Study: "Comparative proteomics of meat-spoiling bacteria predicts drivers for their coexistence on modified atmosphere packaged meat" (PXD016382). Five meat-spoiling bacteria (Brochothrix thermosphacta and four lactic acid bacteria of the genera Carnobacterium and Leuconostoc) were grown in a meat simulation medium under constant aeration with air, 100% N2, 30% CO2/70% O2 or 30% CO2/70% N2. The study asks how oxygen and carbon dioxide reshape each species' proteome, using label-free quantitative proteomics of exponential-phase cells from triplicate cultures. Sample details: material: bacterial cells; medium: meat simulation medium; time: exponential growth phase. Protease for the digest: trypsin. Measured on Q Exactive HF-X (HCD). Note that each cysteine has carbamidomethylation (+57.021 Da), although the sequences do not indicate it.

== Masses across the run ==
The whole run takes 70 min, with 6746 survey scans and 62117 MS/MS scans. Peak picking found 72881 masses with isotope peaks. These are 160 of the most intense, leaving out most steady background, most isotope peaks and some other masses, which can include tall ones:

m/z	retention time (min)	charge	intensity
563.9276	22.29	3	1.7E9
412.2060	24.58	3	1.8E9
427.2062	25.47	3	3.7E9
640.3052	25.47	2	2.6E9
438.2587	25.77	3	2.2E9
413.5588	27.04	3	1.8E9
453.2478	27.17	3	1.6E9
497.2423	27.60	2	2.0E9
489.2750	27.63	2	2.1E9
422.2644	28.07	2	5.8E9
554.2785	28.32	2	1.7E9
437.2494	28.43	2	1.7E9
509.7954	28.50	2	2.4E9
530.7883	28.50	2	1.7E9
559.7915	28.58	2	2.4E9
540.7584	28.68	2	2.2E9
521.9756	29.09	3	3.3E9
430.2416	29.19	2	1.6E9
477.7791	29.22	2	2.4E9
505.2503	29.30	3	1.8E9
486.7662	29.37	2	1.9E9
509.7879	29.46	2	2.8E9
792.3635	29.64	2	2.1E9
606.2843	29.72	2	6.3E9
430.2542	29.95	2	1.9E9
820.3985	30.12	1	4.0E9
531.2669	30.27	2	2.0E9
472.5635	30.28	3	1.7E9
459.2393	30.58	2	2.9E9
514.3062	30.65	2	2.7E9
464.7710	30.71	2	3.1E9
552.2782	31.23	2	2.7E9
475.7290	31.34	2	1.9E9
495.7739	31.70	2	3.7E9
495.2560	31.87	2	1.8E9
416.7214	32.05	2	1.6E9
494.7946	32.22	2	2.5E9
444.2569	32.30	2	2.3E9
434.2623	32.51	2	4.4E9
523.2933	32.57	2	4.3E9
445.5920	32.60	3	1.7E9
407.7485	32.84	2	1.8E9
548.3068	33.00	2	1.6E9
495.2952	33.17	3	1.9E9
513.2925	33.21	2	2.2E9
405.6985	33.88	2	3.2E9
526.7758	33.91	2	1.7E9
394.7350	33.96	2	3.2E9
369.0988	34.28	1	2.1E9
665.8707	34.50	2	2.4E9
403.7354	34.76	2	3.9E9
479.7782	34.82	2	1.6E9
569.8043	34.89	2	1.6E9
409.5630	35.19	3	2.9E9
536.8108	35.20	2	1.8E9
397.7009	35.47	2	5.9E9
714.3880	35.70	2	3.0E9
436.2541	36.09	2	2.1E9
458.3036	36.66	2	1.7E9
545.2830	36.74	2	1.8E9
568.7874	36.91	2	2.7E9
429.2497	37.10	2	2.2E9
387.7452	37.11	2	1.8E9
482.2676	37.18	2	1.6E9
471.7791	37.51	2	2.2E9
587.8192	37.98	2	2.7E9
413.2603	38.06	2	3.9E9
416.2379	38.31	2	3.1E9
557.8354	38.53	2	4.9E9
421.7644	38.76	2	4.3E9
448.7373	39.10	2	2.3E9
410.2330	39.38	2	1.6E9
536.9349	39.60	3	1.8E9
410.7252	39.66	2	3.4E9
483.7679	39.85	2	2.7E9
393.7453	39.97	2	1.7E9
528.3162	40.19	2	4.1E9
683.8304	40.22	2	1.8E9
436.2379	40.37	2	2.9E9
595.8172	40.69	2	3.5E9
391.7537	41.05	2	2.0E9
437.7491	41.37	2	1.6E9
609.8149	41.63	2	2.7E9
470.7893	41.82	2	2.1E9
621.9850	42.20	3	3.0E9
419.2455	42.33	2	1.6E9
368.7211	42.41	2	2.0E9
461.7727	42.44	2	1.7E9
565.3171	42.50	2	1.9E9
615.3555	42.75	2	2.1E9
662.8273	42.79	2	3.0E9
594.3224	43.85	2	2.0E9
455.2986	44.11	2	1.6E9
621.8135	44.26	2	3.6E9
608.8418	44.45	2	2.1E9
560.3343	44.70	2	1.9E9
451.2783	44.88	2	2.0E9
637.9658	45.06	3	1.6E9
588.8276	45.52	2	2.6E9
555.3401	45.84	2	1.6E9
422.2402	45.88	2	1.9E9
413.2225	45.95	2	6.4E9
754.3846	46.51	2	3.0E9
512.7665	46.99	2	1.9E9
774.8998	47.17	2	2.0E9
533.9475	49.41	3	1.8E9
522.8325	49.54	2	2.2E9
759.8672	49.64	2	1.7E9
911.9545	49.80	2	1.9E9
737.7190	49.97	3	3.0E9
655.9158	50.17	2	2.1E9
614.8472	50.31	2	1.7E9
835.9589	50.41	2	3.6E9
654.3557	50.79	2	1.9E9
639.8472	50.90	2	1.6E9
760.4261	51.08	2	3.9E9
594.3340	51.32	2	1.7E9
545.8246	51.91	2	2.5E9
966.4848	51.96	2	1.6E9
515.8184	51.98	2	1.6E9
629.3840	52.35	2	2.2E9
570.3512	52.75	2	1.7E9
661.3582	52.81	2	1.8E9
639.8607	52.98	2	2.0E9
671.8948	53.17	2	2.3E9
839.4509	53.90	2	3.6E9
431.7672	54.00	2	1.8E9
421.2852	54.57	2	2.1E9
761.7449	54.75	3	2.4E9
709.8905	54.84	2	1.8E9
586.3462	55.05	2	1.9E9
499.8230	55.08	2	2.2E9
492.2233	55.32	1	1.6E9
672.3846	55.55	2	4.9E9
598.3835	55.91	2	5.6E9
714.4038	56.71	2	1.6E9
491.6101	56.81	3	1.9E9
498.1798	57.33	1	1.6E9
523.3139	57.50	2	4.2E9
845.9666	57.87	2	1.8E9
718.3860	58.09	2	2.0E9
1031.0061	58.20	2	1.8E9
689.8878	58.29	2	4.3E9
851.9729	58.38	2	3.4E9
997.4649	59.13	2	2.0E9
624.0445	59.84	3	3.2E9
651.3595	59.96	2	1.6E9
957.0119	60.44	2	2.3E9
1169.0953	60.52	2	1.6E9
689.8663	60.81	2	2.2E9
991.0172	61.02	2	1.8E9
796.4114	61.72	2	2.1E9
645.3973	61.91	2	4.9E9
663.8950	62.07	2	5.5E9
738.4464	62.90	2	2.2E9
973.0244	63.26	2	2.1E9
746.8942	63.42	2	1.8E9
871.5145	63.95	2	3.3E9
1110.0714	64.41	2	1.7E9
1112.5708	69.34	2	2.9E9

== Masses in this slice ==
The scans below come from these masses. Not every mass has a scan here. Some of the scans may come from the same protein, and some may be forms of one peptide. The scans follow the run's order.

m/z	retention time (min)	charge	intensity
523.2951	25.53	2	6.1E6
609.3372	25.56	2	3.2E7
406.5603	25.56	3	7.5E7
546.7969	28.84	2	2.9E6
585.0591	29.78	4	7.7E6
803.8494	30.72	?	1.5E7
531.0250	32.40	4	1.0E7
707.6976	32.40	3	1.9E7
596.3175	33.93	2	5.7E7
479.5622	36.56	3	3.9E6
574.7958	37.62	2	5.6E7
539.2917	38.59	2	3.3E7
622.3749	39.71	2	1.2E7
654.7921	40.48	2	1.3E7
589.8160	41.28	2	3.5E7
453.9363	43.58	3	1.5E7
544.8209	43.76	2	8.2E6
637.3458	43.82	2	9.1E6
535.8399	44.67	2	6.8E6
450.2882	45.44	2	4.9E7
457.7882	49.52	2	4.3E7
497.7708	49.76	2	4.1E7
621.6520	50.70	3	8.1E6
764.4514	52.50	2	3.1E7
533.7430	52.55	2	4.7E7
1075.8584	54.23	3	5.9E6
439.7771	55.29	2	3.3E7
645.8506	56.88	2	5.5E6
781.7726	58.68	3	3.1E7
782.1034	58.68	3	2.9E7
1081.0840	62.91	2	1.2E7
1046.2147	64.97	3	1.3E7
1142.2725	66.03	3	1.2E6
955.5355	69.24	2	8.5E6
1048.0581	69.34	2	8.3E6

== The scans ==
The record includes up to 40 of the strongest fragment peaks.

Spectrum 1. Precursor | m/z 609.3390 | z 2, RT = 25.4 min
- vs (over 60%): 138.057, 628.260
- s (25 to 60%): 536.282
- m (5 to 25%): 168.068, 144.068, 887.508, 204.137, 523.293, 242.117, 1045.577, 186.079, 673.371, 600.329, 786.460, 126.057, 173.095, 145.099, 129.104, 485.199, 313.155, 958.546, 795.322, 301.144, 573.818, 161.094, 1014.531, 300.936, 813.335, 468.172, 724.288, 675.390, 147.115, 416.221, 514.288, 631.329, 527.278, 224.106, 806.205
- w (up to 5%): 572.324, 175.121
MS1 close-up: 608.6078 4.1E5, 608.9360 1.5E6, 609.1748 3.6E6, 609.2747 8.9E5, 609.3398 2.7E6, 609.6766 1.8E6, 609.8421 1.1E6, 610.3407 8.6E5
Leading candidate: ATSATLTRPDGK
Conf.: firm, 99%
Source protein: Oxidoreductase (CKN69_01515, A0A2R7ZYM4)
Assigned peaks:
y1 147.115
y2 204.137
y4 416.221
y5 572.324
y6 673.371
y7 786.460
y8 887.508
y9 958.546
y10 1045.577
y10^2 523.293
y11^2 573.818
b2 173.095
b10 1014.531
b11^2 536.282
y1-H2O 129.104
y10-H2O^2 514.288
b3-H2O 242.117
b4-H2O 313.155
b11-H2O^2 527.278
a2 145.099
precursor-H2O^2 600.329

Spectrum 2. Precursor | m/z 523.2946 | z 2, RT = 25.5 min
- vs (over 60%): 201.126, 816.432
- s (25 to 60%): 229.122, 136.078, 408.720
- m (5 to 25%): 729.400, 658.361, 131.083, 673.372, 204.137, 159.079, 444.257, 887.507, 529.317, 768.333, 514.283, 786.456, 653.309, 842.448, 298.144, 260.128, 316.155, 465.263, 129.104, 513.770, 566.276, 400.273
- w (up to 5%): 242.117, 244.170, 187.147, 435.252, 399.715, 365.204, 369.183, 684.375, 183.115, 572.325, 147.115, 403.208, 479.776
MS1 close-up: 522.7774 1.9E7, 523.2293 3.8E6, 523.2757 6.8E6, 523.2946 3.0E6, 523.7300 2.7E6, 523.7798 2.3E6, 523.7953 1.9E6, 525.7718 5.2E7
Against scan 1, this peptide measures about 172.09 Da lighter. The two peak together, so the shorter may have broken off the longer in the ion source. The peaks in common include scan 1's y1, y2, y5, y6, y7 and y8. Moved by the same mass: that scan's b10 to 842.448 (b8 here).
Leading candidate: SATLTRPDGK
Conf.: firm, 99%
Source protein: Oxidoreductase (CKN69_01515, A0A2R7ZYM4)
Assigned peaks:
y1 147.115
y2 204.137
y5 572.325
y6 673.372
y7 786.456
y8 887.507
y8^2 444.257
y9^2 479.776
b2 159.079
b3 260.128
b8 842.448
y1-H2O 129.104
y8-H2O^2 435.252
b3-H2O 242.117
a2 131.083
precursor-H2O^2 514.283

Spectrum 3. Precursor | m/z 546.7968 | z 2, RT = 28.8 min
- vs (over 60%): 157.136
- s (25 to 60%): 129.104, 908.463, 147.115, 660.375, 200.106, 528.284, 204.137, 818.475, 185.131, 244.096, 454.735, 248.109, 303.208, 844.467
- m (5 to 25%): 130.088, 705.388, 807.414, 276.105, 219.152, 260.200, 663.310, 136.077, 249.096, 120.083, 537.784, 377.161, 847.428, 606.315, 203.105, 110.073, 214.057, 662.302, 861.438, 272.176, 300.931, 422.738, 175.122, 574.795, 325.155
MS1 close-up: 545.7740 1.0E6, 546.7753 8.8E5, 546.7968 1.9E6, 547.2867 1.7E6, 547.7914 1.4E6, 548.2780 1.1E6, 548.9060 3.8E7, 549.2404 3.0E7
Leading candidate: AITM[+15.9949]NGTQLK
Conf.: firm, 99%
Source protein: Oxidoreductase (CKN69_01515, A0A2R7ZYM4)
Assigned peaks:
y1 147.115
y2 260.200
y6 660.375
y7 807.414
y8 908.463
y8^2 454.735
b2 185.131
y1-H2O 129.104
y1-NH3 130.088
y8-CH4SO 844.467
y8-CH4SO^2 422.738
a2 157.136

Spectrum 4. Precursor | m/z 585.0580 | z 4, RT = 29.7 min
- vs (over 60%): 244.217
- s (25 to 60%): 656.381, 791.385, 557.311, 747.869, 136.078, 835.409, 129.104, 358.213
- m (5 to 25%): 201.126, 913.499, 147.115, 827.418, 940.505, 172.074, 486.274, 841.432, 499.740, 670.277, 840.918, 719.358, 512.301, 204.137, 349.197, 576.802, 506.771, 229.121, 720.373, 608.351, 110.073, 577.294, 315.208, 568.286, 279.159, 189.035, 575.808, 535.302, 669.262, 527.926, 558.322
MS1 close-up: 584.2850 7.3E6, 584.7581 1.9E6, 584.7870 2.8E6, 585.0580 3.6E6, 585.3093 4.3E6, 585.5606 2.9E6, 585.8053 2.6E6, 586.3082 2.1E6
Leading candidate: SKGNVAVVSGGGSGHEPAHTGFVGK via the M+1 peak
Conf.: good, 90%
Source protein: DhaKLM operon coactivator DhaQ (CKN69_02435, A0A7Z8CZH8)
Assigned peaks:
y1 147.115
y2 204.137
y6 608.351
y9 913.499
y15^2 719.358
y16^2 747.869
y17^2 791.385
y17^3 527.926
y18^2 840.918
b5 486.274
b6 557.311
b6^2 279.159
b7 656.381
y1-H2O 129.104
int. GGG 172.074
immonium H 110.073

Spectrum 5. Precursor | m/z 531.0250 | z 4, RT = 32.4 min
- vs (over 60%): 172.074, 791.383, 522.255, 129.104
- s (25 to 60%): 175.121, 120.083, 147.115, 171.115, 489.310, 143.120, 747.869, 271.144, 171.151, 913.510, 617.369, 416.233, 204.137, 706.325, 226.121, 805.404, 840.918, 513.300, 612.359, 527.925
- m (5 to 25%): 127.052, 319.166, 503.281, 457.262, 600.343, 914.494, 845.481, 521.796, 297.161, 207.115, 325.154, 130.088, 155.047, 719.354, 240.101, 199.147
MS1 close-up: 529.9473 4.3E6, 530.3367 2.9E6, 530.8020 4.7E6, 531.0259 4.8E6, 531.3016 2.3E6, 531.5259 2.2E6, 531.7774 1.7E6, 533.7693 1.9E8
Leading candidate: GNVAVVSGGGSGHEPAHTGFVGK
Conf.: good, 90%
Source protein: DhaKLM operon coactivator DhaQ (CKN69_02435, A0A7Z8CZH8)
Assigned peaks:
y1 147.115
y2 204.137
y9 913.510
y15^2 719.354
y16^2 747.869
y17^2 791.383
y17^3 527.925
y18^2 840.918
b2 172.074
b3 271.144
y1-H2O 129.104
y1-NH3 130.088
b2-NH3 155.047
b4-NH3 325.154
immonium F 120.083

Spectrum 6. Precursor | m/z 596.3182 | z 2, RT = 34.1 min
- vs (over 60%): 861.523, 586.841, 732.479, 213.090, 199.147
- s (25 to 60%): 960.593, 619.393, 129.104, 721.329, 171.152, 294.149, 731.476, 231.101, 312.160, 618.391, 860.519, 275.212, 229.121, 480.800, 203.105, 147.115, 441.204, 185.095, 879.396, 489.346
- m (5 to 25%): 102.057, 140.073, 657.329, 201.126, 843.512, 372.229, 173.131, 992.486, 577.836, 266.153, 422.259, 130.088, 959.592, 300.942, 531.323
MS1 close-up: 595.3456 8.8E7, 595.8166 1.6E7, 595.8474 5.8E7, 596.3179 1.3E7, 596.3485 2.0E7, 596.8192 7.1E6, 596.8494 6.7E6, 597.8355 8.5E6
Leading candidate: VVISAPASGDM[+15.9949]K via the M+1 peak
Conf.: good, 90%
Source protein: Glyceraldehyde-3-phosphate dehydrogenase (gap, A0A2R7ZY66)
Assigned peaks:
y1 147.115
y2 294.149
y7 721.329
y9 879.396
y10 992.486
b2 199.147
y1-H2O 129.104
y1-NH3 130.088
y7-CH4SO 657.329
a2 171.152
Further peaks fit a co-eluting peptide: ETVEIETIKK (2+), giving b2 231.101, y2 275.212, y4 489.346, y5 618.391, y6 731.476, y7 860.519, y8 959.592

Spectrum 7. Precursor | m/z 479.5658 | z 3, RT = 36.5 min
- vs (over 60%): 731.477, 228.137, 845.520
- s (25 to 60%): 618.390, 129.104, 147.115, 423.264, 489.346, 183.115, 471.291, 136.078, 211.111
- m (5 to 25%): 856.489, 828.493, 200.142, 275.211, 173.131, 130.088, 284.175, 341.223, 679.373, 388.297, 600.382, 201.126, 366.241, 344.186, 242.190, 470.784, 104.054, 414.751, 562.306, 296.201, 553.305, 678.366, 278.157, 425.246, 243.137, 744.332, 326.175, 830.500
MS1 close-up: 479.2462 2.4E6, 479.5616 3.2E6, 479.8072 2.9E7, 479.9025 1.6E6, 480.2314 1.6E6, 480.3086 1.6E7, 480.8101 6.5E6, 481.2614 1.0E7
Leading candidate: KVGNYMTSYDMK
Conf.: good, 90%
Source protein: DhaKLM operon coactivator DhaQ (CKN69_02435, A0A7Z8CZH8)
Assigned peaks:
y1 147.115
y2 278.157
y6 744.332
b5 562.306
y1-NH3 130.088
immonium M 104.054
immonium Y 136.078

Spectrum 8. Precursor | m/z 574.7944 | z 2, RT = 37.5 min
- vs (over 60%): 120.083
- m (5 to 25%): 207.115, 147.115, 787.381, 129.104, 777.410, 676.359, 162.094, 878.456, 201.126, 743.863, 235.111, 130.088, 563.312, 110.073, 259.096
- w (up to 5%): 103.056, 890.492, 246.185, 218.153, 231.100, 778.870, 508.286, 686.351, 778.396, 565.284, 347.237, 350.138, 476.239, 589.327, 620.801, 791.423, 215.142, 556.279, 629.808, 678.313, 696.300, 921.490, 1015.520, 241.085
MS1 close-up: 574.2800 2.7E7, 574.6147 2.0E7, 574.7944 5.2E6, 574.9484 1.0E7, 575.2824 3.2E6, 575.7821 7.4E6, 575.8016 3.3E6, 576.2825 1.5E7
Leading candidate: EELTSIEEAK
Conf.: firm, 99%
Source protein: Nucleoid occlusion protein (noc, A0A2R8A4P8)
Assigned peaks:
y1 147.115
y2 218.153
y4 476.239
y5 589.327
y6 676.359
y7 777.410
y8 890.492
b2 259.096
y1-H2O 129.104
y1-NH3 130.088
y2-NH3 201.126
b2-H2O 241.085
a2 231.100
Further peaks fit a co-eluting peptide: FSDIENHSLDSETVK (3+), giving b2 235.111, y2 246.185, b3 350.138, y5 563.312, y7 791.423, y8 878.456, y9 1015.520

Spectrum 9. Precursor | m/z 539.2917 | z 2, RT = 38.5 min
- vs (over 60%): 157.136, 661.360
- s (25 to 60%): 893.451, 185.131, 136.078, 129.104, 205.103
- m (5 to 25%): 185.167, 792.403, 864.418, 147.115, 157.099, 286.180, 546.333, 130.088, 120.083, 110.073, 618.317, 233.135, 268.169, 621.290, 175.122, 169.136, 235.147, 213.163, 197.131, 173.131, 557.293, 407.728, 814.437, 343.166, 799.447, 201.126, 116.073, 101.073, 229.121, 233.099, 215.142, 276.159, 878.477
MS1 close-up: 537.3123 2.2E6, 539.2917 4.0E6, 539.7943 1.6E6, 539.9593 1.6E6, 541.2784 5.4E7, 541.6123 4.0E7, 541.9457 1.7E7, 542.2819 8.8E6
Compared with scan 3, this peptide measures about 15.01 Da lighter. Shared peaks include scan 3's b2 and y1. Shifted by that mass: scan 3's y7 to 792.403, y8 to 893.451.
Leading candidate: AITMN[+0.9840]GTQLK
Conf.: firm, 99%
Source protein: Oxidoreductase (CKN69_01515, A0A2R7ZYM4)
Assigned peaks:
y1 147.115
y5 546.333
y6 661.360
y7 792.403
y8 893.451
b2 185.131
b3 286.180
y1-H2O 129.104
y1-NH3 130.088
b3-H2O 268.169
a2 157.136
int. IT-H2O 197.131
int. TM-CO 205.103
int. IT 215.142
int. TM 233.099
immonium Q 101.073

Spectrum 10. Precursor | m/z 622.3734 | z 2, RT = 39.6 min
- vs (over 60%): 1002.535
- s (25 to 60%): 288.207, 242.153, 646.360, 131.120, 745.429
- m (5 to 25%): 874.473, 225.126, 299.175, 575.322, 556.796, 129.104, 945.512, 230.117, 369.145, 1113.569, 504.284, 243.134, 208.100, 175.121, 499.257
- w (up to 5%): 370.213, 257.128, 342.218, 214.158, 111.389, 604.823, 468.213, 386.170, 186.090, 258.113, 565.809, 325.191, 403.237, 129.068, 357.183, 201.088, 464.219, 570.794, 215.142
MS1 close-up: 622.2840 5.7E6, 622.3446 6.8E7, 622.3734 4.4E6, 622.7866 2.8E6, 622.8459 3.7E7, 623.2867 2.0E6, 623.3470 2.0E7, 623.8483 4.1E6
Leading candidate: LKELIDGGTIGK
Conf.: tentative, 50%
Other possibilities: IPGGFIKREAR - speculative, 5%; something else - tentative, 45%
Source protein: Oxidoreductase (CKN69_01515, A0A2R7ZYM4), if the peptide is right
Assigned peaks, taking the likeliest candidate:
y10 1002.535

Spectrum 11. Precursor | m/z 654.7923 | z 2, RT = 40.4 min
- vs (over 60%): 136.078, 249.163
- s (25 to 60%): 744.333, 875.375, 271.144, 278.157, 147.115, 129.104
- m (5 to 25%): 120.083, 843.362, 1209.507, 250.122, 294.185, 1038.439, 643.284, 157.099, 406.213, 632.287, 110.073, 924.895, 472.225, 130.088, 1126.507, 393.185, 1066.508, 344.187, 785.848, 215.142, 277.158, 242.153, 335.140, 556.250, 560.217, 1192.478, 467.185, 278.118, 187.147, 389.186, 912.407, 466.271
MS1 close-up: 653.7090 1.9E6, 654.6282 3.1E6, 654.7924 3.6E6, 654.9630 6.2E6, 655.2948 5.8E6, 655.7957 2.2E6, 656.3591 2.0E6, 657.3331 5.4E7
Against scan 7, the neutral mass is about 128.11 Da lighter. Shared peaks include scan 7's y1, y2 and y6.
Leading candidate: VGNYMTSYDMK
Conf.: firm, 99%
Source protein: DhaKLM operon coactivator DhaQ (CKN69_02435, A0A7Z8CZH8)
Assigned peaks:
y1 147.115
y2 278.157
y3 393.185
y4 556.250
y5 643.284
y6 744.333
y7 875.375
y8 1038.439
y10 1209.507
b2 157.099
b3 271.144
y1-NH3 130.088
y10-NH3 1192.478
a2 129.104
int. NY-CO 250.122
int. NY 278.118
int. GNY 335.140
int. TSYD 467.185
immonium Y 136.078

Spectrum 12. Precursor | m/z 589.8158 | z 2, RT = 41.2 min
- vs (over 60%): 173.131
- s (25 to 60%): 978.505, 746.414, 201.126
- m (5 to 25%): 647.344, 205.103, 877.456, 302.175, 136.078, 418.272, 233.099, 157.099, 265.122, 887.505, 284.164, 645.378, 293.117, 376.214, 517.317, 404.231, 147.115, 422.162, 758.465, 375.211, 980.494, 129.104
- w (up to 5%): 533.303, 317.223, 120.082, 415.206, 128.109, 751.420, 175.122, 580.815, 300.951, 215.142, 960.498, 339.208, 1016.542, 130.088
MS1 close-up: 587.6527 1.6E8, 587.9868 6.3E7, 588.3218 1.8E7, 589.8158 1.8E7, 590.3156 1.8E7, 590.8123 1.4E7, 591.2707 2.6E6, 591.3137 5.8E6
Leading candidate: SITMVNDTGIK
Conf.: firm, 99%
Source protein: Nucleoid occlusion protein (noc, A0A2R8A4P8)
Assigned peaks:
y1 147.115
y3 317.223
y4 418.272
y5 533.303
y6 647.344
y7 746.414
y8 877.456
y9 978.505
b2 201.126
b3 302.175
y1-H2O 129.104
y1-NH3 130.088
y9-H2O 960.498
b3-H2O 284.164
b4-H2O 415.206
a2 173.131
precursor-H2O^2 580.815
int. TM-CO 205.103
int. IT 215.142
int. TM 233.099
Further peaks fit a co-eluting peptide: YEELQITAGR (2+), giving y1 175.122, b2 293.117, y4 404.231, b3 422.162, y5 517.317, y6 645.378, y7 758.465, y8 887.505

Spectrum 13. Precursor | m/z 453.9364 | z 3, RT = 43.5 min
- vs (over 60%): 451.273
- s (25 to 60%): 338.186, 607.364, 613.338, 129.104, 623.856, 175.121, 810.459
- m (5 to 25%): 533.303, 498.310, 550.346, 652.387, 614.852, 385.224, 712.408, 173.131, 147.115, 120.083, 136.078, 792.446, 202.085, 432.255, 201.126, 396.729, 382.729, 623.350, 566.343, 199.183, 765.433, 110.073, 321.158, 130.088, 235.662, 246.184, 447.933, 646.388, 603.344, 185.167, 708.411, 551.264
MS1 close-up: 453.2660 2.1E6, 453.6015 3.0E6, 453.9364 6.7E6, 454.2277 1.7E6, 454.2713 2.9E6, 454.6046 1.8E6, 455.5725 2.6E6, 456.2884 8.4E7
Leading candidate: LDRLPGTGVIYR
Conf.: firm, 99%
Source protein: DhaKLM operon coactivator DhaQ (CKN69_02435, A0A7Z8CZH8)
Assigned peaks:
y1 175.121
y2 338.186
y3 451.273
y4 550.346
y5 607.364
y6 708.411
y7 765.433
y10^2 566.343
y11^2 623.856
b3 385.224
b4 498.310
b6 652.387
b8 810.459
y2-NH3 321.158
y11-H2O^2 614.852
b8-H2O 792.446
b8-H2O^2 396.729
a2 201.126
precursor-H2O^3 447.933
immonium Y 136.078

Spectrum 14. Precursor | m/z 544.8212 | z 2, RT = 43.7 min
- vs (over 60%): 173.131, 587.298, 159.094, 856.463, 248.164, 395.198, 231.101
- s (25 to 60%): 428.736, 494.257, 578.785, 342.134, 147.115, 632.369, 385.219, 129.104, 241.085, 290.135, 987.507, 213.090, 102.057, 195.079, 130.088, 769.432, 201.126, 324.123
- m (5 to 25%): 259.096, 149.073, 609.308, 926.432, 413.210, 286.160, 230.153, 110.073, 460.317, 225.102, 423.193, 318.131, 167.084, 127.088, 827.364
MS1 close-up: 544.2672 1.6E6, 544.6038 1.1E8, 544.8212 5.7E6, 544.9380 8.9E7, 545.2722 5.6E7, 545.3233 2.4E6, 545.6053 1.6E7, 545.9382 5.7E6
Leading candidate: EVVATIISEK
Conf.: tentative, 40%
Other possibilities: something else - tentative, 60%
Source protein: Nucleoid occlusion protein (noc, A0A2R8A4P8), if the peptide is right
Assigned peaks:
y1 147.115
y1-NH3 130.088
a1 102.057
a2 201.126

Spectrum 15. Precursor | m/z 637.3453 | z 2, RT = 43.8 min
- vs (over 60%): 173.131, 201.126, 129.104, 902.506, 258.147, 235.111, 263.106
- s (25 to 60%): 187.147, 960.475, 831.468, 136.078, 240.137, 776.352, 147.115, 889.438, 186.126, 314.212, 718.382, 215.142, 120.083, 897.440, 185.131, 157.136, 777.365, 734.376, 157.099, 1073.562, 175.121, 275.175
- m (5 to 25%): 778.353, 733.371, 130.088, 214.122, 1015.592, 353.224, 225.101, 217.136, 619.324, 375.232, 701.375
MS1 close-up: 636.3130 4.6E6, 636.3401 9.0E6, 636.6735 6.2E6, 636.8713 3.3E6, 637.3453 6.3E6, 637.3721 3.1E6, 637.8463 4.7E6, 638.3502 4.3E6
Leading candidate: SLLALNEEEQK
Conf.: firm, 99%
Source protein: Nucleoid occlusion protein (noc, A0A2R8A4P8)
Assigned peaks:
y1 147.115
y2 275.175
y6 776.352
y7 889.438
y8 960.475
y9 1073.562
b2 201.126
b3 314.212
y1-H2O 129.104
y1-NH3 130.088
y2-NH3 258.147
a2 173.131

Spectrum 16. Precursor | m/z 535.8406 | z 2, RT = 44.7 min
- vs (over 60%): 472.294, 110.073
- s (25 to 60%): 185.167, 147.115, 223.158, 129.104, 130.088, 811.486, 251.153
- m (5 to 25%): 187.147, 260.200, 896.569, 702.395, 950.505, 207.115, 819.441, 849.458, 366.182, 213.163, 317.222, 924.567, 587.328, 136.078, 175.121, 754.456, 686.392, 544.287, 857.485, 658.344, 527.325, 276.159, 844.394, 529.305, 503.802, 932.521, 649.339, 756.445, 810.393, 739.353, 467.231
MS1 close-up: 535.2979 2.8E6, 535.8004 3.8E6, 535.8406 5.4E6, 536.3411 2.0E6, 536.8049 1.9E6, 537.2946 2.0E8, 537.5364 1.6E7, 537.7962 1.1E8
Leading candidate: RLLELEGIK
Conf.: fair, 70%
Other possibilities: something else - speculative, 30%
Source protein: DhaKLM operon coactivator DhaQ (CKN69_02435, A0A7Z8CZH8), if the peptide is right
Assigned peaks:
y1 147.115
y2 260.200
y3 317.222
b6 754.456
b8 924.567
y1-H2O 129.104
y1-NH3 130.088
a8 896.569
precursor-NH3^2 527.325

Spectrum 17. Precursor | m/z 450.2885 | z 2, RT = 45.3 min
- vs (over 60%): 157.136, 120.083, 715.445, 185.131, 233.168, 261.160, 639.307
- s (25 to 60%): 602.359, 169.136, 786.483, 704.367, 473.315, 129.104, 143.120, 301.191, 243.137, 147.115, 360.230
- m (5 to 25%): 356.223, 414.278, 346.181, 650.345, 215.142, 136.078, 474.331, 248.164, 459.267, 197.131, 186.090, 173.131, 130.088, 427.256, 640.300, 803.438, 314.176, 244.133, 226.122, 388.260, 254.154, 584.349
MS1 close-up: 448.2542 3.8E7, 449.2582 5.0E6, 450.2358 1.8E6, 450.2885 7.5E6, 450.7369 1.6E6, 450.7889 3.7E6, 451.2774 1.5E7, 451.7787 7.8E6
Leading candidate: LAIELVNK
Conf.: firm, 99%
Source protein: DhaKLM operon coactivator DhaQ (CKN69_02435, A0A7Z8CZH8)
Assigned peaks:
y1 147.115
y2 261.160
y3 360.230
y4 473.315
y5 602.359
y6 715.445
y7 786.483
b2 185.131
b4 427.256
y1-H2O 129.104
y1-NH3 130.088
y2-NH3 244.133
y5-H2O 584.349
a2 157.136
int. IE-CO 215.142
int. IE 243.137
int. AIE 314.176
int. IEL 356.223

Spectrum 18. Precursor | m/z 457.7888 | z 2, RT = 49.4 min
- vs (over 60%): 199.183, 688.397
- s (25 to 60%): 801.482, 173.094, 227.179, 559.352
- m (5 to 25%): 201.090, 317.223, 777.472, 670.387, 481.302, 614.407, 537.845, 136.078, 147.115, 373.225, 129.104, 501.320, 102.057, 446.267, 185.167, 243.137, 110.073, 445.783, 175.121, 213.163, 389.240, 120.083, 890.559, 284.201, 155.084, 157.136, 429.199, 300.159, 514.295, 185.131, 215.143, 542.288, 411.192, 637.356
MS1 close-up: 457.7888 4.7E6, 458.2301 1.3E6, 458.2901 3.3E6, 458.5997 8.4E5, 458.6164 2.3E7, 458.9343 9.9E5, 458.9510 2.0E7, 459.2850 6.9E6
Leading candidate: LLELEGIK
Conf.: firm, 99%
Source protein: DhaKLM operon coactivator DhaQ (CKN69_02435, A0A7Z8CZH8)
Assigned peaks:
y1 147.115
y3 317.223
y4 446.267
y5 559.352
y6 688.397
y7 801.482
b2 227.179
y1-H2O 129.104
y6-H2O 670.387
a2 199.183
int. LE-CO 215.143
int. LE 243.137
immonium E 102.057
Further peaks fit a co-eluting peptide: AEVLALYLKPTR (3+), giving y1 175.121, b2 201.090, b3 300.159, y3 373.225, y4 501.320, y5 614.407, y6 777.472, y7 890.559

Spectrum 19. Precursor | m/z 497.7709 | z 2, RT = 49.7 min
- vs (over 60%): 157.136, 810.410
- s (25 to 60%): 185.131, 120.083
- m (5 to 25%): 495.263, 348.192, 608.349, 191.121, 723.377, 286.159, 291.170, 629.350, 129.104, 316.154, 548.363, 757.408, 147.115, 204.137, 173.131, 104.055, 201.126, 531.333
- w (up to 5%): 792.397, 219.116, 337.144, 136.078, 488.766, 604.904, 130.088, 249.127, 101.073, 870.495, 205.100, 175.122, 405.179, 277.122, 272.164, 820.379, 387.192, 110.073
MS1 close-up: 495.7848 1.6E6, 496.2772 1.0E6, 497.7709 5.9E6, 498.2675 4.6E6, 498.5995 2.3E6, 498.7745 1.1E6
Leading candidate: ALSDLFGSGK
Conf.: firm, 99%
Source protein: Nucleoid occlusion protein (noc, A0A2R8A4P8)
Assigned peaks:
y1 147.115
y2 204.137
y3 291.170
y4 348.192
y5 495.263
y6 608.349
y7 723.377
y8 810.410
b2 185.131
b3 272.164
b4 387.192
y1-H2O 129.104
y1-NH3 130.088
y8-H2O 792.397
a2 157.136
precursor-H2O^2 488.766
int. LS-CO 173.131
int. LS 201.126
int. FG 205.100
int. LSD 316.154
immonium F 120.083

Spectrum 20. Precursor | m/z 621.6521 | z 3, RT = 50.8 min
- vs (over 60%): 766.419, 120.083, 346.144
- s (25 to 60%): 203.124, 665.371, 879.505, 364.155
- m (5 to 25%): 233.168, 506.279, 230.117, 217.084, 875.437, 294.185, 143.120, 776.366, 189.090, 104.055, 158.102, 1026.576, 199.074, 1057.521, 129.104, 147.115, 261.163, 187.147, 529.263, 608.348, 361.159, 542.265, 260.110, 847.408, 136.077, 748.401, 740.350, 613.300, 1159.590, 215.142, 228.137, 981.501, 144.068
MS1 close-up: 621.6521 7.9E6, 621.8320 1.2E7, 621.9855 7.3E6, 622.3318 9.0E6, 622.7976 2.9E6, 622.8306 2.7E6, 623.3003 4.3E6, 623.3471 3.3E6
Leading candidate: MVTQMLNGIVYAHEEK
Conf.: good, 90%
Source protein: DhaKLM operon coactivator DhaQ (CKN69_02435, A0A7Z8CZH8)
Assigned peaks:
y1 147.115
y4 542.265
y5 613.300
y6 776.366
y7 875.437
y10 1159.590
y1-H2O 129.104
a2 203.124
immonium M 104.055
immonium Y 136.077
Further peaks fit a co-eluting peptide: DTFITGGTGVFK (2+), giving b2 217.084, y2 294.185, b3 364.155, y6 608.348, y7 665.371, y8 766.419, y9 879.505, y10 1026.576

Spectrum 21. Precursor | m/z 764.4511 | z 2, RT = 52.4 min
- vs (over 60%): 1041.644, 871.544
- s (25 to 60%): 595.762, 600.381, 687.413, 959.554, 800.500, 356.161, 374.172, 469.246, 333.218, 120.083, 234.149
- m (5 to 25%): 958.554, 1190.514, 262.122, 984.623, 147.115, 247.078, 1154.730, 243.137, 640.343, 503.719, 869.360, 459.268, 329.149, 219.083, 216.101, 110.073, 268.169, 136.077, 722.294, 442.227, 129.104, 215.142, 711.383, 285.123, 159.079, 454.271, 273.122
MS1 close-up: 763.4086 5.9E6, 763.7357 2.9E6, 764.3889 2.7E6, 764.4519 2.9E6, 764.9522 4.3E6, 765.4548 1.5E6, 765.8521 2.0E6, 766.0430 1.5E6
Leading candidate: ASNTLGLALSPAVVSK
Conf.: firm, 99%
Source protein: DhaKLM operon coactivator DhaQ (CKN69_02435, A0A7Z8CZH8)
Assigned peaks:
y1 147.115
y2 234.149
y3 333.218
y6 600.381
y7 687.413
y8 800.500
y9 871.544
y10 984.623
y11 1041.644
y12 1154.730
b2 159.079
b3 273.122
b4 374.172
y1-H2O 129.104
b4-H2O 356.161
b5-H2O 469.246
b7-NH3 640.343
b8-NH3 711.383
int. TL 215.142
int. NT 216.101
int. PAV 268.169
int. PAVVS 454.271

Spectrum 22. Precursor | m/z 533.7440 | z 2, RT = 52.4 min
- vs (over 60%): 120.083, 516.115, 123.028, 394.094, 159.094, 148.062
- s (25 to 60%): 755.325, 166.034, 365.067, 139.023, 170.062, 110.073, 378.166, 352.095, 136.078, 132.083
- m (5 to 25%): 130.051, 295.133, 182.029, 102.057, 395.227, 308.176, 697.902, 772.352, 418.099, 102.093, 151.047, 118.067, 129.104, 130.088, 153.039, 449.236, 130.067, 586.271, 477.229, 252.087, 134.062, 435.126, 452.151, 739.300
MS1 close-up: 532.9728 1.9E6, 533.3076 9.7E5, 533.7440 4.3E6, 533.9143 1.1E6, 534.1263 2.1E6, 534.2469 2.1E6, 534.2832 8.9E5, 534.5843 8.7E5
Leading candidate: WGLHYDFE
Conf.: good, 90%
Source protein: Oxidoreductase (CKN69_01515, A0A2R7ZYM4)
Assigned peaks:
y1 148.062
y2 295.133
b6 772.352
y1-H2O 130.051
immonium H 110.073
immonium F 120.083
immonium Y 136.078
immonium W 159.094

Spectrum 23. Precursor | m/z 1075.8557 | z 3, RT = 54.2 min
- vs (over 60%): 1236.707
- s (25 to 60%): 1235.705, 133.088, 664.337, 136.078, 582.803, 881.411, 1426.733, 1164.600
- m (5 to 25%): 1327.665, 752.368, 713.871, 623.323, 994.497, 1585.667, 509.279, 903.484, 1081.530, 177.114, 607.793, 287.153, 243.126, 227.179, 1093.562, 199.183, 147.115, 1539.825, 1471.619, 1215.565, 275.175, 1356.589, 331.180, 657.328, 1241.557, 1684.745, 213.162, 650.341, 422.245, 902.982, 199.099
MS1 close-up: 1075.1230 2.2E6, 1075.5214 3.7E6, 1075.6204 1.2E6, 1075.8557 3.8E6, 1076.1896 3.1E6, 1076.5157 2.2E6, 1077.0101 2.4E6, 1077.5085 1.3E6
Leading candidate: LLAMDQGHQVAYVIVNDDCSLEENSFQK via the M+2 peak
Conf.: firm, 99%
Source protein: DhaKLM operon coactivator DhaQ (CKN69_02435, A0A7Z8CZH8)
Assigned peaks:
y1 147.115
y2 275.175
y3 422.245
y4 509.279
y5 623.323
y6 752.368
y7 881.411
y9 1081.530
y10 1241.557
y11 1356.589
y12 1471.619
y13 1585.667
y14 1684.745
b2 227.179
b9 994.497
b10 1093.562
b11 1164.600
b11^2 582.803
b12 1327.665
b12^2 664.337
b13 1426.733
b13^2 713.871
b14 1539.825
a2 199.183
int. VI 213.162
immonium Y 136.078

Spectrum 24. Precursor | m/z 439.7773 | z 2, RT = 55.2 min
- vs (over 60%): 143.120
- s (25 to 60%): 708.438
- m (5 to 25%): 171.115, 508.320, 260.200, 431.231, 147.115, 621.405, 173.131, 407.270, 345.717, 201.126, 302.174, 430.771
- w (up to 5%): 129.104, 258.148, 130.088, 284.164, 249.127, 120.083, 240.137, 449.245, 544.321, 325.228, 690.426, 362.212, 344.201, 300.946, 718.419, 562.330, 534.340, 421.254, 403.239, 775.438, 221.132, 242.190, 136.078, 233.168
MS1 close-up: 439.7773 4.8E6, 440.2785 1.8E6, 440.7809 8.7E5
Leading candidate: GLSLTFLK
Conf.: firm, 98%
Source protein: DhaKLM operon coactivator DhaQ (CKN69_02435, A0A7Z8CZH8)
Assigned peaks:
y1 147.115
y2 260.200
y3 407.270
y4 508.320
y5 621.405
y6 708.438
b2 171.115
b3 258.148
y1-H2O 129.104
y1-NH3 130.088
y2-H2O 242.190
y6-H2O 690.426
y6-H2O^2 345.717
b3-H2O 240.137
a2 143.120
precursor-H2O^2 430.771
int. LS-CO 173.131
int. LS 201.126
int. TF-CO 221.132
int. TF 249.127
int. SLT-H2O 284.164
int. SLT 302.174
int. LTF-H2O 344.201
int. LTF 362.212
int. SLTF 449.245
immonium F 120.083

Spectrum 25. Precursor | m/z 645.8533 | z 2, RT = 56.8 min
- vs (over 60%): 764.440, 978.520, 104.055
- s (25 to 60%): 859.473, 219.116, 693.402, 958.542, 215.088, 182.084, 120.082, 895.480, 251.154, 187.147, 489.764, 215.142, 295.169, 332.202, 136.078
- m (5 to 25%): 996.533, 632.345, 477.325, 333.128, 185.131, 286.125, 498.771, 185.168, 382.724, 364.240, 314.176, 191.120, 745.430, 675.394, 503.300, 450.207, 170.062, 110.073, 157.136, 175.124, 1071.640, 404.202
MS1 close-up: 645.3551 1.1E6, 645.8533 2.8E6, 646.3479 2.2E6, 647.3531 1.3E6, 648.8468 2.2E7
Leading candidate: HLILSEAMTIY
Conf.: firm, 99%
Source protein: Oxidoreductase (CKN69_01515, A0A2R7ZYM4)
Assigned peaks:
y1 182.084
y2 295.169
b2 251.154
b3 364.240
b4 477.325
b6 693.402
b7 764.440
b7^2 382.724
b8 895.480
b9 996.533
b9^2 498.771
b6-H2O 675.394
b9-H2O 978.520
b9-H2O^2 489.764
int. TI-CO 187.147
int. TI 215.142
immonium M 104.055
immonium H 110.073
immonium Y 136.078

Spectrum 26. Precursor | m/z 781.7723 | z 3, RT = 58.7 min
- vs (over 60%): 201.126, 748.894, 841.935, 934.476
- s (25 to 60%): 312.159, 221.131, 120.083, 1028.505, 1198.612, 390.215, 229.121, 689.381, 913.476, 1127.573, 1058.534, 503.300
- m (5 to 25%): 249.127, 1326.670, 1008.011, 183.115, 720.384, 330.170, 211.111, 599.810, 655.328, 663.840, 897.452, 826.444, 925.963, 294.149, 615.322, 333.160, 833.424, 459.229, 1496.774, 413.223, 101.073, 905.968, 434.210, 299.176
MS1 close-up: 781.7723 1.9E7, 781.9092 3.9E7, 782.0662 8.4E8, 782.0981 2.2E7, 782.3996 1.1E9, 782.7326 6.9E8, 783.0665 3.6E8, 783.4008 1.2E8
Leading candidate: unidentified

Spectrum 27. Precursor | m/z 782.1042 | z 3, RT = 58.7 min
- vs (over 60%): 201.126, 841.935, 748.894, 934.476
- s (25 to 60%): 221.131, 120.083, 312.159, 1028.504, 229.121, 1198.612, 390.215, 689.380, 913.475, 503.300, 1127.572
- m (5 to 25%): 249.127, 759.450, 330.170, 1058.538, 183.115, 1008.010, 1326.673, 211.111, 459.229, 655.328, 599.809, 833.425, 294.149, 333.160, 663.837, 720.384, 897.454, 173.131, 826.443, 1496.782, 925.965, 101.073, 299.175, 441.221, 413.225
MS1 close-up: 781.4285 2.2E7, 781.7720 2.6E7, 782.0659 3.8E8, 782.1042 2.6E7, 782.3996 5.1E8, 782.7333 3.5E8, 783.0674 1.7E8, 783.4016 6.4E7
Leading candidate: no reliable match

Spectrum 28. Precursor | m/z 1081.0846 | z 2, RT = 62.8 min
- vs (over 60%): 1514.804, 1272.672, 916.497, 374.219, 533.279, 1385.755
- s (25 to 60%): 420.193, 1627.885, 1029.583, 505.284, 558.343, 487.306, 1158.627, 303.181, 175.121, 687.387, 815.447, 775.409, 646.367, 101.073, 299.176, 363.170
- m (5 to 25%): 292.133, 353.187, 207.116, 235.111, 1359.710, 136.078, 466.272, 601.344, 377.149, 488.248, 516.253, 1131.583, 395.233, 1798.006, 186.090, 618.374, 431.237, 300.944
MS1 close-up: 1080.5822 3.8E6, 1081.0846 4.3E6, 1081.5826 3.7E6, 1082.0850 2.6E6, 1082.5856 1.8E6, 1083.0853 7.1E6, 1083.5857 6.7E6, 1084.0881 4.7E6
Leading candidate: AYQGLIELNEITQEALAQR via the M+1 peak
Conf.: firm, 99%
Source protein: Nucleoid occlusion protein (noc, A0A2R8A4P8)
Assigned peaks:
y1 175.121
y2 303.181
y3 374.219
y4 487.306
y5 558.343
y6 687.387
y7 815.447
y8 916.497
y9 1029.583
y10 1158.627
y11 1272.672
y12 1385.755
y13 1514.804
y14 1627.885
y16 1798.006
b2 235.111
b3 363.170
b4 420.193
b5 533.279
b6 646.367
b7 775.409
b10 1131.583
b5-NH3 516.253
a2 207.116
a5 505.284
int. QG 186.090
int. YQ 292.133
int. QGL 299.176
immonium Q 101.073
immonium Y 136.078

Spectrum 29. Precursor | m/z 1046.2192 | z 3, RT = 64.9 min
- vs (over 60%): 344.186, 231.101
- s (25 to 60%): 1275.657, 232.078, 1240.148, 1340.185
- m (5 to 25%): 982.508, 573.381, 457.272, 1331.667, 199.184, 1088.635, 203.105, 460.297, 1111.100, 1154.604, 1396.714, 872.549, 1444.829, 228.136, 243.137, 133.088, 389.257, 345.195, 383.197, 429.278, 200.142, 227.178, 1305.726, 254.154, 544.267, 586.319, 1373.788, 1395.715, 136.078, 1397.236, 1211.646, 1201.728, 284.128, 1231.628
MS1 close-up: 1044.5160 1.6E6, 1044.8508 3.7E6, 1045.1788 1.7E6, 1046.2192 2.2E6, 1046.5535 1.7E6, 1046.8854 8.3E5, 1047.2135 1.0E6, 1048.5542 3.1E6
Leading candidate: TELIEAGNSGEALNYEATALTDWILANKK via the M+1 peak
Conf.: good, 90%
Source protein: Oxidoreductase (CKN69_01515, A0A2R7ZYM4)
Assigned peaks:
y3 389.257
y4 460.297
y5 573.381
y7 872.549
y9 1088.635
y10 1201.728
y12 1373.788
y13 1444.829
y20^2 1111.100
y21^2 1154.604
y22^2 1211.646
y23^2 1240.148
y24^2 1275.657
y25^2 1340.185
y26^2 1396.714
b2 231.101
b3 344.186
b4 457.272
b5 586.319
y23-NH3^2 1231.628
y25-NH3^2 1331.667
a2 203.105
a4 429.278
int. LI-CO 199.184
int. LN-CO 200.142
int. LI 227.178
int. LN 228.136
int. EL 243.137
immonium Y 136.078

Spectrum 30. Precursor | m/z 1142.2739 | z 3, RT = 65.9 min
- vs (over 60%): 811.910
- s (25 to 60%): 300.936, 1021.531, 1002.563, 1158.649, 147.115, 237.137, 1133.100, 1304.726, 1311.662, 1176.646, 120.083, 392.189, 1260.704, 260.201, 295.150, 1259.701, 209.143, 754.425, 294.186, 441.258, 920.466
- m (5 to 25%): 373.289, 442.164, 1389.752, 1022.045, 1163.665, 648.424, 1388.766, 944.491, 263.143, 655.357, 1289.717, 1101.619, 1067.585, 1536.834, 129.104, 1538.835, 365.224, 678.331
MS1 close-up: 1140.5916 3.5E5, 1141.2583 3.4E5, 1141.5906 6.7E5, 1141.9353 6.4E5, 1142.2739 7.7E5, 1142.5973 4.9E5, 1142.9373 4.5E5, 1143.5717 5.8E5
Leading candidate: FFLNSQPHEILTTMNLFETGVDEQSGIILK via the M+3 peak
Conf.: tentative, 45%
Other possibilities: FFLN[+0.9840]SQPHEILTTMNLFETGVDEQSGIILK via the M+2 peak - speculative, 5%; FFLNSQPHEILTTMN[+0.9840]LFETGVDEQSGIILK via the M+2 peak - speculative, 5%; something else - tentative, 45%
Source protein: Oxidoreductase (CKN69_01515, A0A2R7ZYM4), if the peptide is right
Assigned peaks, taking the likeliest candidate:
y1 147.115
y2 260.201
y3 373.289
y9 1002.563
y10 1101.619
y11 1158.649
y12 1259.701
y13 1388.766
b2 295.150
y1-H2O 129.104
immonium F 120.083
y12 isotope 1260.704

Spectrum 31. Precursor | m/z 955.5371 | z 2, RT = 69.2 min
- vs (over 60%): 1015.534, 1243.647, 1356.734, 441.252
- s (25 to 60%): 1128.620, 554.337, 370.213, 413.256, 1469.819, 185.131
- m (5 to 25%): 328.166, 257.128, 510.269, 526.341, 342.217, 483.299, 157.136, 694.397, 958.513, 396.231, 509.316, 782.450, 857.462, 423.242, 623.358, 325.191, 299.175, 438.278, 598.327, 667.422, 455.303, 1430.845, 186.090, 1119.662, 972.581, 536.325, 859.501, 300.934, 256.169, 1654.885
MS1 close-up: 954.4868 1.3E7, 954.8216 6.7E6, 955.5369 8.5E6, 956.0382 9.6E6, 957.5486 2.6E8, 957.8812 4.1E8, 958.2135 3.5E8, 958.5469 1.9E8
Leading candidate: ALAGGALLDIGTYALSFTR
Conf.: firm, 99%
Source protein: Oxidoreductase (CKN69_01515, A0A2R7ZYM4)
Assigned peaks:
y3 423.242
y4 510.269
y5 623.358
y6 694.397
y7 857.462
y8 958.513
y9 1015.534
y10 1128.620
y11 1243.647
y12 1356.734
y13 1469.819
b2 185.131
b3 256.169
b5 370.213
b6 441.252
b7 554.337
b8 667.422
b9 782.450
b7-H2O 536.325
a2 157.136
a5 342.217
a6 413.256
a7 526.341
int. AGG 186.090
int. AGGA 257.128
int. LAGG 299.175

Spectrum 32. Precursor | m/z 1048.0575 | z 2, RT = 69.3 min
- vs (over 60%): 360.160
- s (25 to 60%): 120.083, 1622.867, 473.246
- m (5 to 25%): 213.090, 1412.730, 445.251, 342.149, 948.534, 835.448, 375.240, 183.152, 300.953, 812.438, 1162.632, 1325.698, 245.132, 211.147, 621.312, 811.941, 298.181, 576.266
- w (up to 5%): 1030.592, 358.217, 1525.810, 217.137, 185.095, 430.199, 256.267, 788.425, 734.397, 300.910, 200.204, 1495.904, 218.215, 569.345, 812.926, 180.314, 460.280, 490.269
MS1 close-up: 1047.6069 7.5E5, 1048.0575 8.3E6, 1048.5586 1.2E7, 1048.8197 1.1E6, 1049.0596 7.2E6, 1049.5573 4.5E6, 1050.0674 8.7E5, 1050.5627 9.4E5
Leading candidate: DPFLPLSYDVLTIMDTVR
Conf.: firm, 99%
Source protein: Oxidoreductase (CKN69_01515, A0A2R7ZYM4)
Assigned peaks:
y3 375.240
y4 490.269
y5 621.312
y6 734.397
y7 835.448
y8 948.534
y10 1162.632
y11 1325.698
y12 1412.730
y13 1525.810
y14 1622.867
y14^2 811.941
b2 213.090
b3 360.160
b4 473.246
y3-NH3 358.217
b3-H2O 342.149
a2 185.095
a4 445.251
int. LP-CO 183.152
int. LP 211.147
int. PF-CO 217.137
int. PF 245.132
int. PLS 298.181
immonium F 120.083
y14^2 isotope 812.438

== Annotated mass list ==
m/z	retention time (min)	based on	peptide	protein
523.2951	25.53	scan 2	SATLTRPDGK	Oxidoreductase (A0A2R7ZYM4)
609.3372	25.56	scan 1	ATSATLTRPDGK	Oxidoreductase (A0A2R7ZYM4)
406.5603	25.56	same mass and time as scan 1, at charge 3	ATSATLTRPDGK	Oxidoreductase (A0A2R7ZYM4)
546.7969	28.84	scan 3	AITM[+15.9949]NGTQLK	Oxidoreductase (A0A2R7ZYM4)
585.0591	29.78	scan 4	SKGNVAVVSGGGSGHEPAHTGFVGK via the M+1 peak	DhaKLM operon coactivator DhaQ (A0A7Z8CZH8)
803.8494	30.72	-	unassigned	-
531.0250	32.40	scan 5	GNVAVVSGGGSGHEPAHTGFVGK	DhaKLM operon coactivator DhaQ (A0A7Z8CZH8)
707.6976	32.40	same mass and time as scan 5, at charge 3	GNVAVVSGGGSGHEPAHTGFVGK	DhaKLM operon coactivator DhaQ (A0A7Z8CZH8)
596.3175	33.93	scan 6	VVISAPASGDM[+15.9949]K via the M+1 peak	gap
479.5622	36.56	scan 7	KVGNYMTSYDMK	DhaKLM operon coactivator DhaQ (A0A7Z8CZH8)
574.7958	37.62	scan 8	EELTSIEEAK	noc
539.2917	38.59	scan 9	AITMN[+0.9840]GTQLK	Oxidoreductase (A0A2R7ZYM4)
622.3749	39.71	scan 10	LKELIDGGTIGK (uncertain)	Oxidoreductase (A0A2R7ZYM4), if the peptide is right
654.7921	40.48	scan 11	VGNYMTSYDMK	DhaKLM operon coactivator DhaQ (A0A7Z8CZH8)
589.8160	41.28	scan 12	SITMVNDTGIK	noc
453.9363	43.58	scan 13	LDRLPGTGVIYR	DhaKLM operon coactivator DhaQ (A0A7Z8CZH8)
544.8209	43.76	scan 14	EVVATIISEK (only a guess)	noc, if the peptide is right
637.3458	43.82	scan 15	SLLALNEEEQK	noc
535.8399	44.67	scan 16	RLLELEGIK (uncertain)	DhaKLM operon coactivator DhaQ (A0A7Z8CZH8), if the peptide is right
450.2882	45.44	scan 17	LAIELVNK	DhaKLM operon coactivator DhaQ (A0A7Z8CZH8)
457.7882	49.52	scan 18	LLELEGIK	DhaKLM operon coactivator DhaQ (A0A7Z8CZH8)
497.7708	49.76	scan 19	ALSDLFGSGK	noc
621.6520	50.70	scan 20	MVTQMLNGIVYAHEEK	DhaKLM operon coactivator DhaQ (A0A7Z8CZH8)
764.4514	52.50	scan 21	ASNTLGLALSPAVVSK	DhaKLM operon coactivator DhaQ (A0A7Z8CZH8)
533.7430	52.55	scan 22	WGLHYDFE	Oxidoreductase (A0A2R7ZYM4)
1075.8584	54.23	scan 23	LLAMDQGHQVAYVIVNDDCSLEENSFQK via the M+2 peak	DhaKLM operon coactivator DhaQ (A0A7Z8CZH8)
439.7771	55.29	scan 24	GLSLTFLK	DhaKLM operon coactivator DhaQ (A0A7Z8CZH8)
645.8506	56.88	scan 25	HLILSEAMTIY	Oxidoreductase (A0A2R7ZYM4)
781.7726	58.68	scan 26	unassigned	-
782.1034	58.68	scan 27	unassigned	-
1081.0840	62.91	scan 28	AYQGLIELNEITQEALAQR via the M+1 peak	noc
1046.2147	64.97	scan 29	TELIEAGNSGEALNYEATALTDWILANKK via the M+1 peak	Oxidoreductase (A0A2R7ZYM4)
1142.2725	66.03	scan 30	FFLNSQPHEILTTMNLFETGVDEQSGIILK via the M+3 peak (only a guess)	Oxidoreductase (A0A2R7ZYM4), if the peptide is right
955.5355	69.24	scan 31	ALAGGALLDIGTYALSFTR	Oxidoreductase (A0A2R7ZYM4)
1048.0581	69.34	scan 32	DPFLPLSYDVLTIMDTVR	Oxidoreductase (A0A2R7ZYM4)

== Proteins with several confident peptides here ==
- Scans 1, 2, 3, 9, 22, 25, 29, 31 and 32: 8 peptides of Oxidoreductase (CKN69_01515, A0A2R7ZYM4). These scans cover residues 96-105, 115-125, 168-186, 254-312 and 315-322 of its 322 residues. Scans 10 and 30 may belong here too.
- Scans 4, 5, 7, 11, 13, 17, 18, 20, 21, 23 and 24: 11 peptides of DhaKLM operon coactivator DhaQ (CKN69_02435, A0A7Z8CZH8). These scans cover residues 11-38, 42-66, 118-145, 183-198, 234-241, 279-286 and 291-310 of its 329 residues. Scan 16 may belong here too.
- Scans 8, 12, 15, 19 and 28: 5 peptides of Nucleoid occlusion protein (noc, A0A2R8A4P8). These scans cover residues 2-11, 135-163, 200-210 and 266-276 of its 300 residues. Scan 14 may belong here too.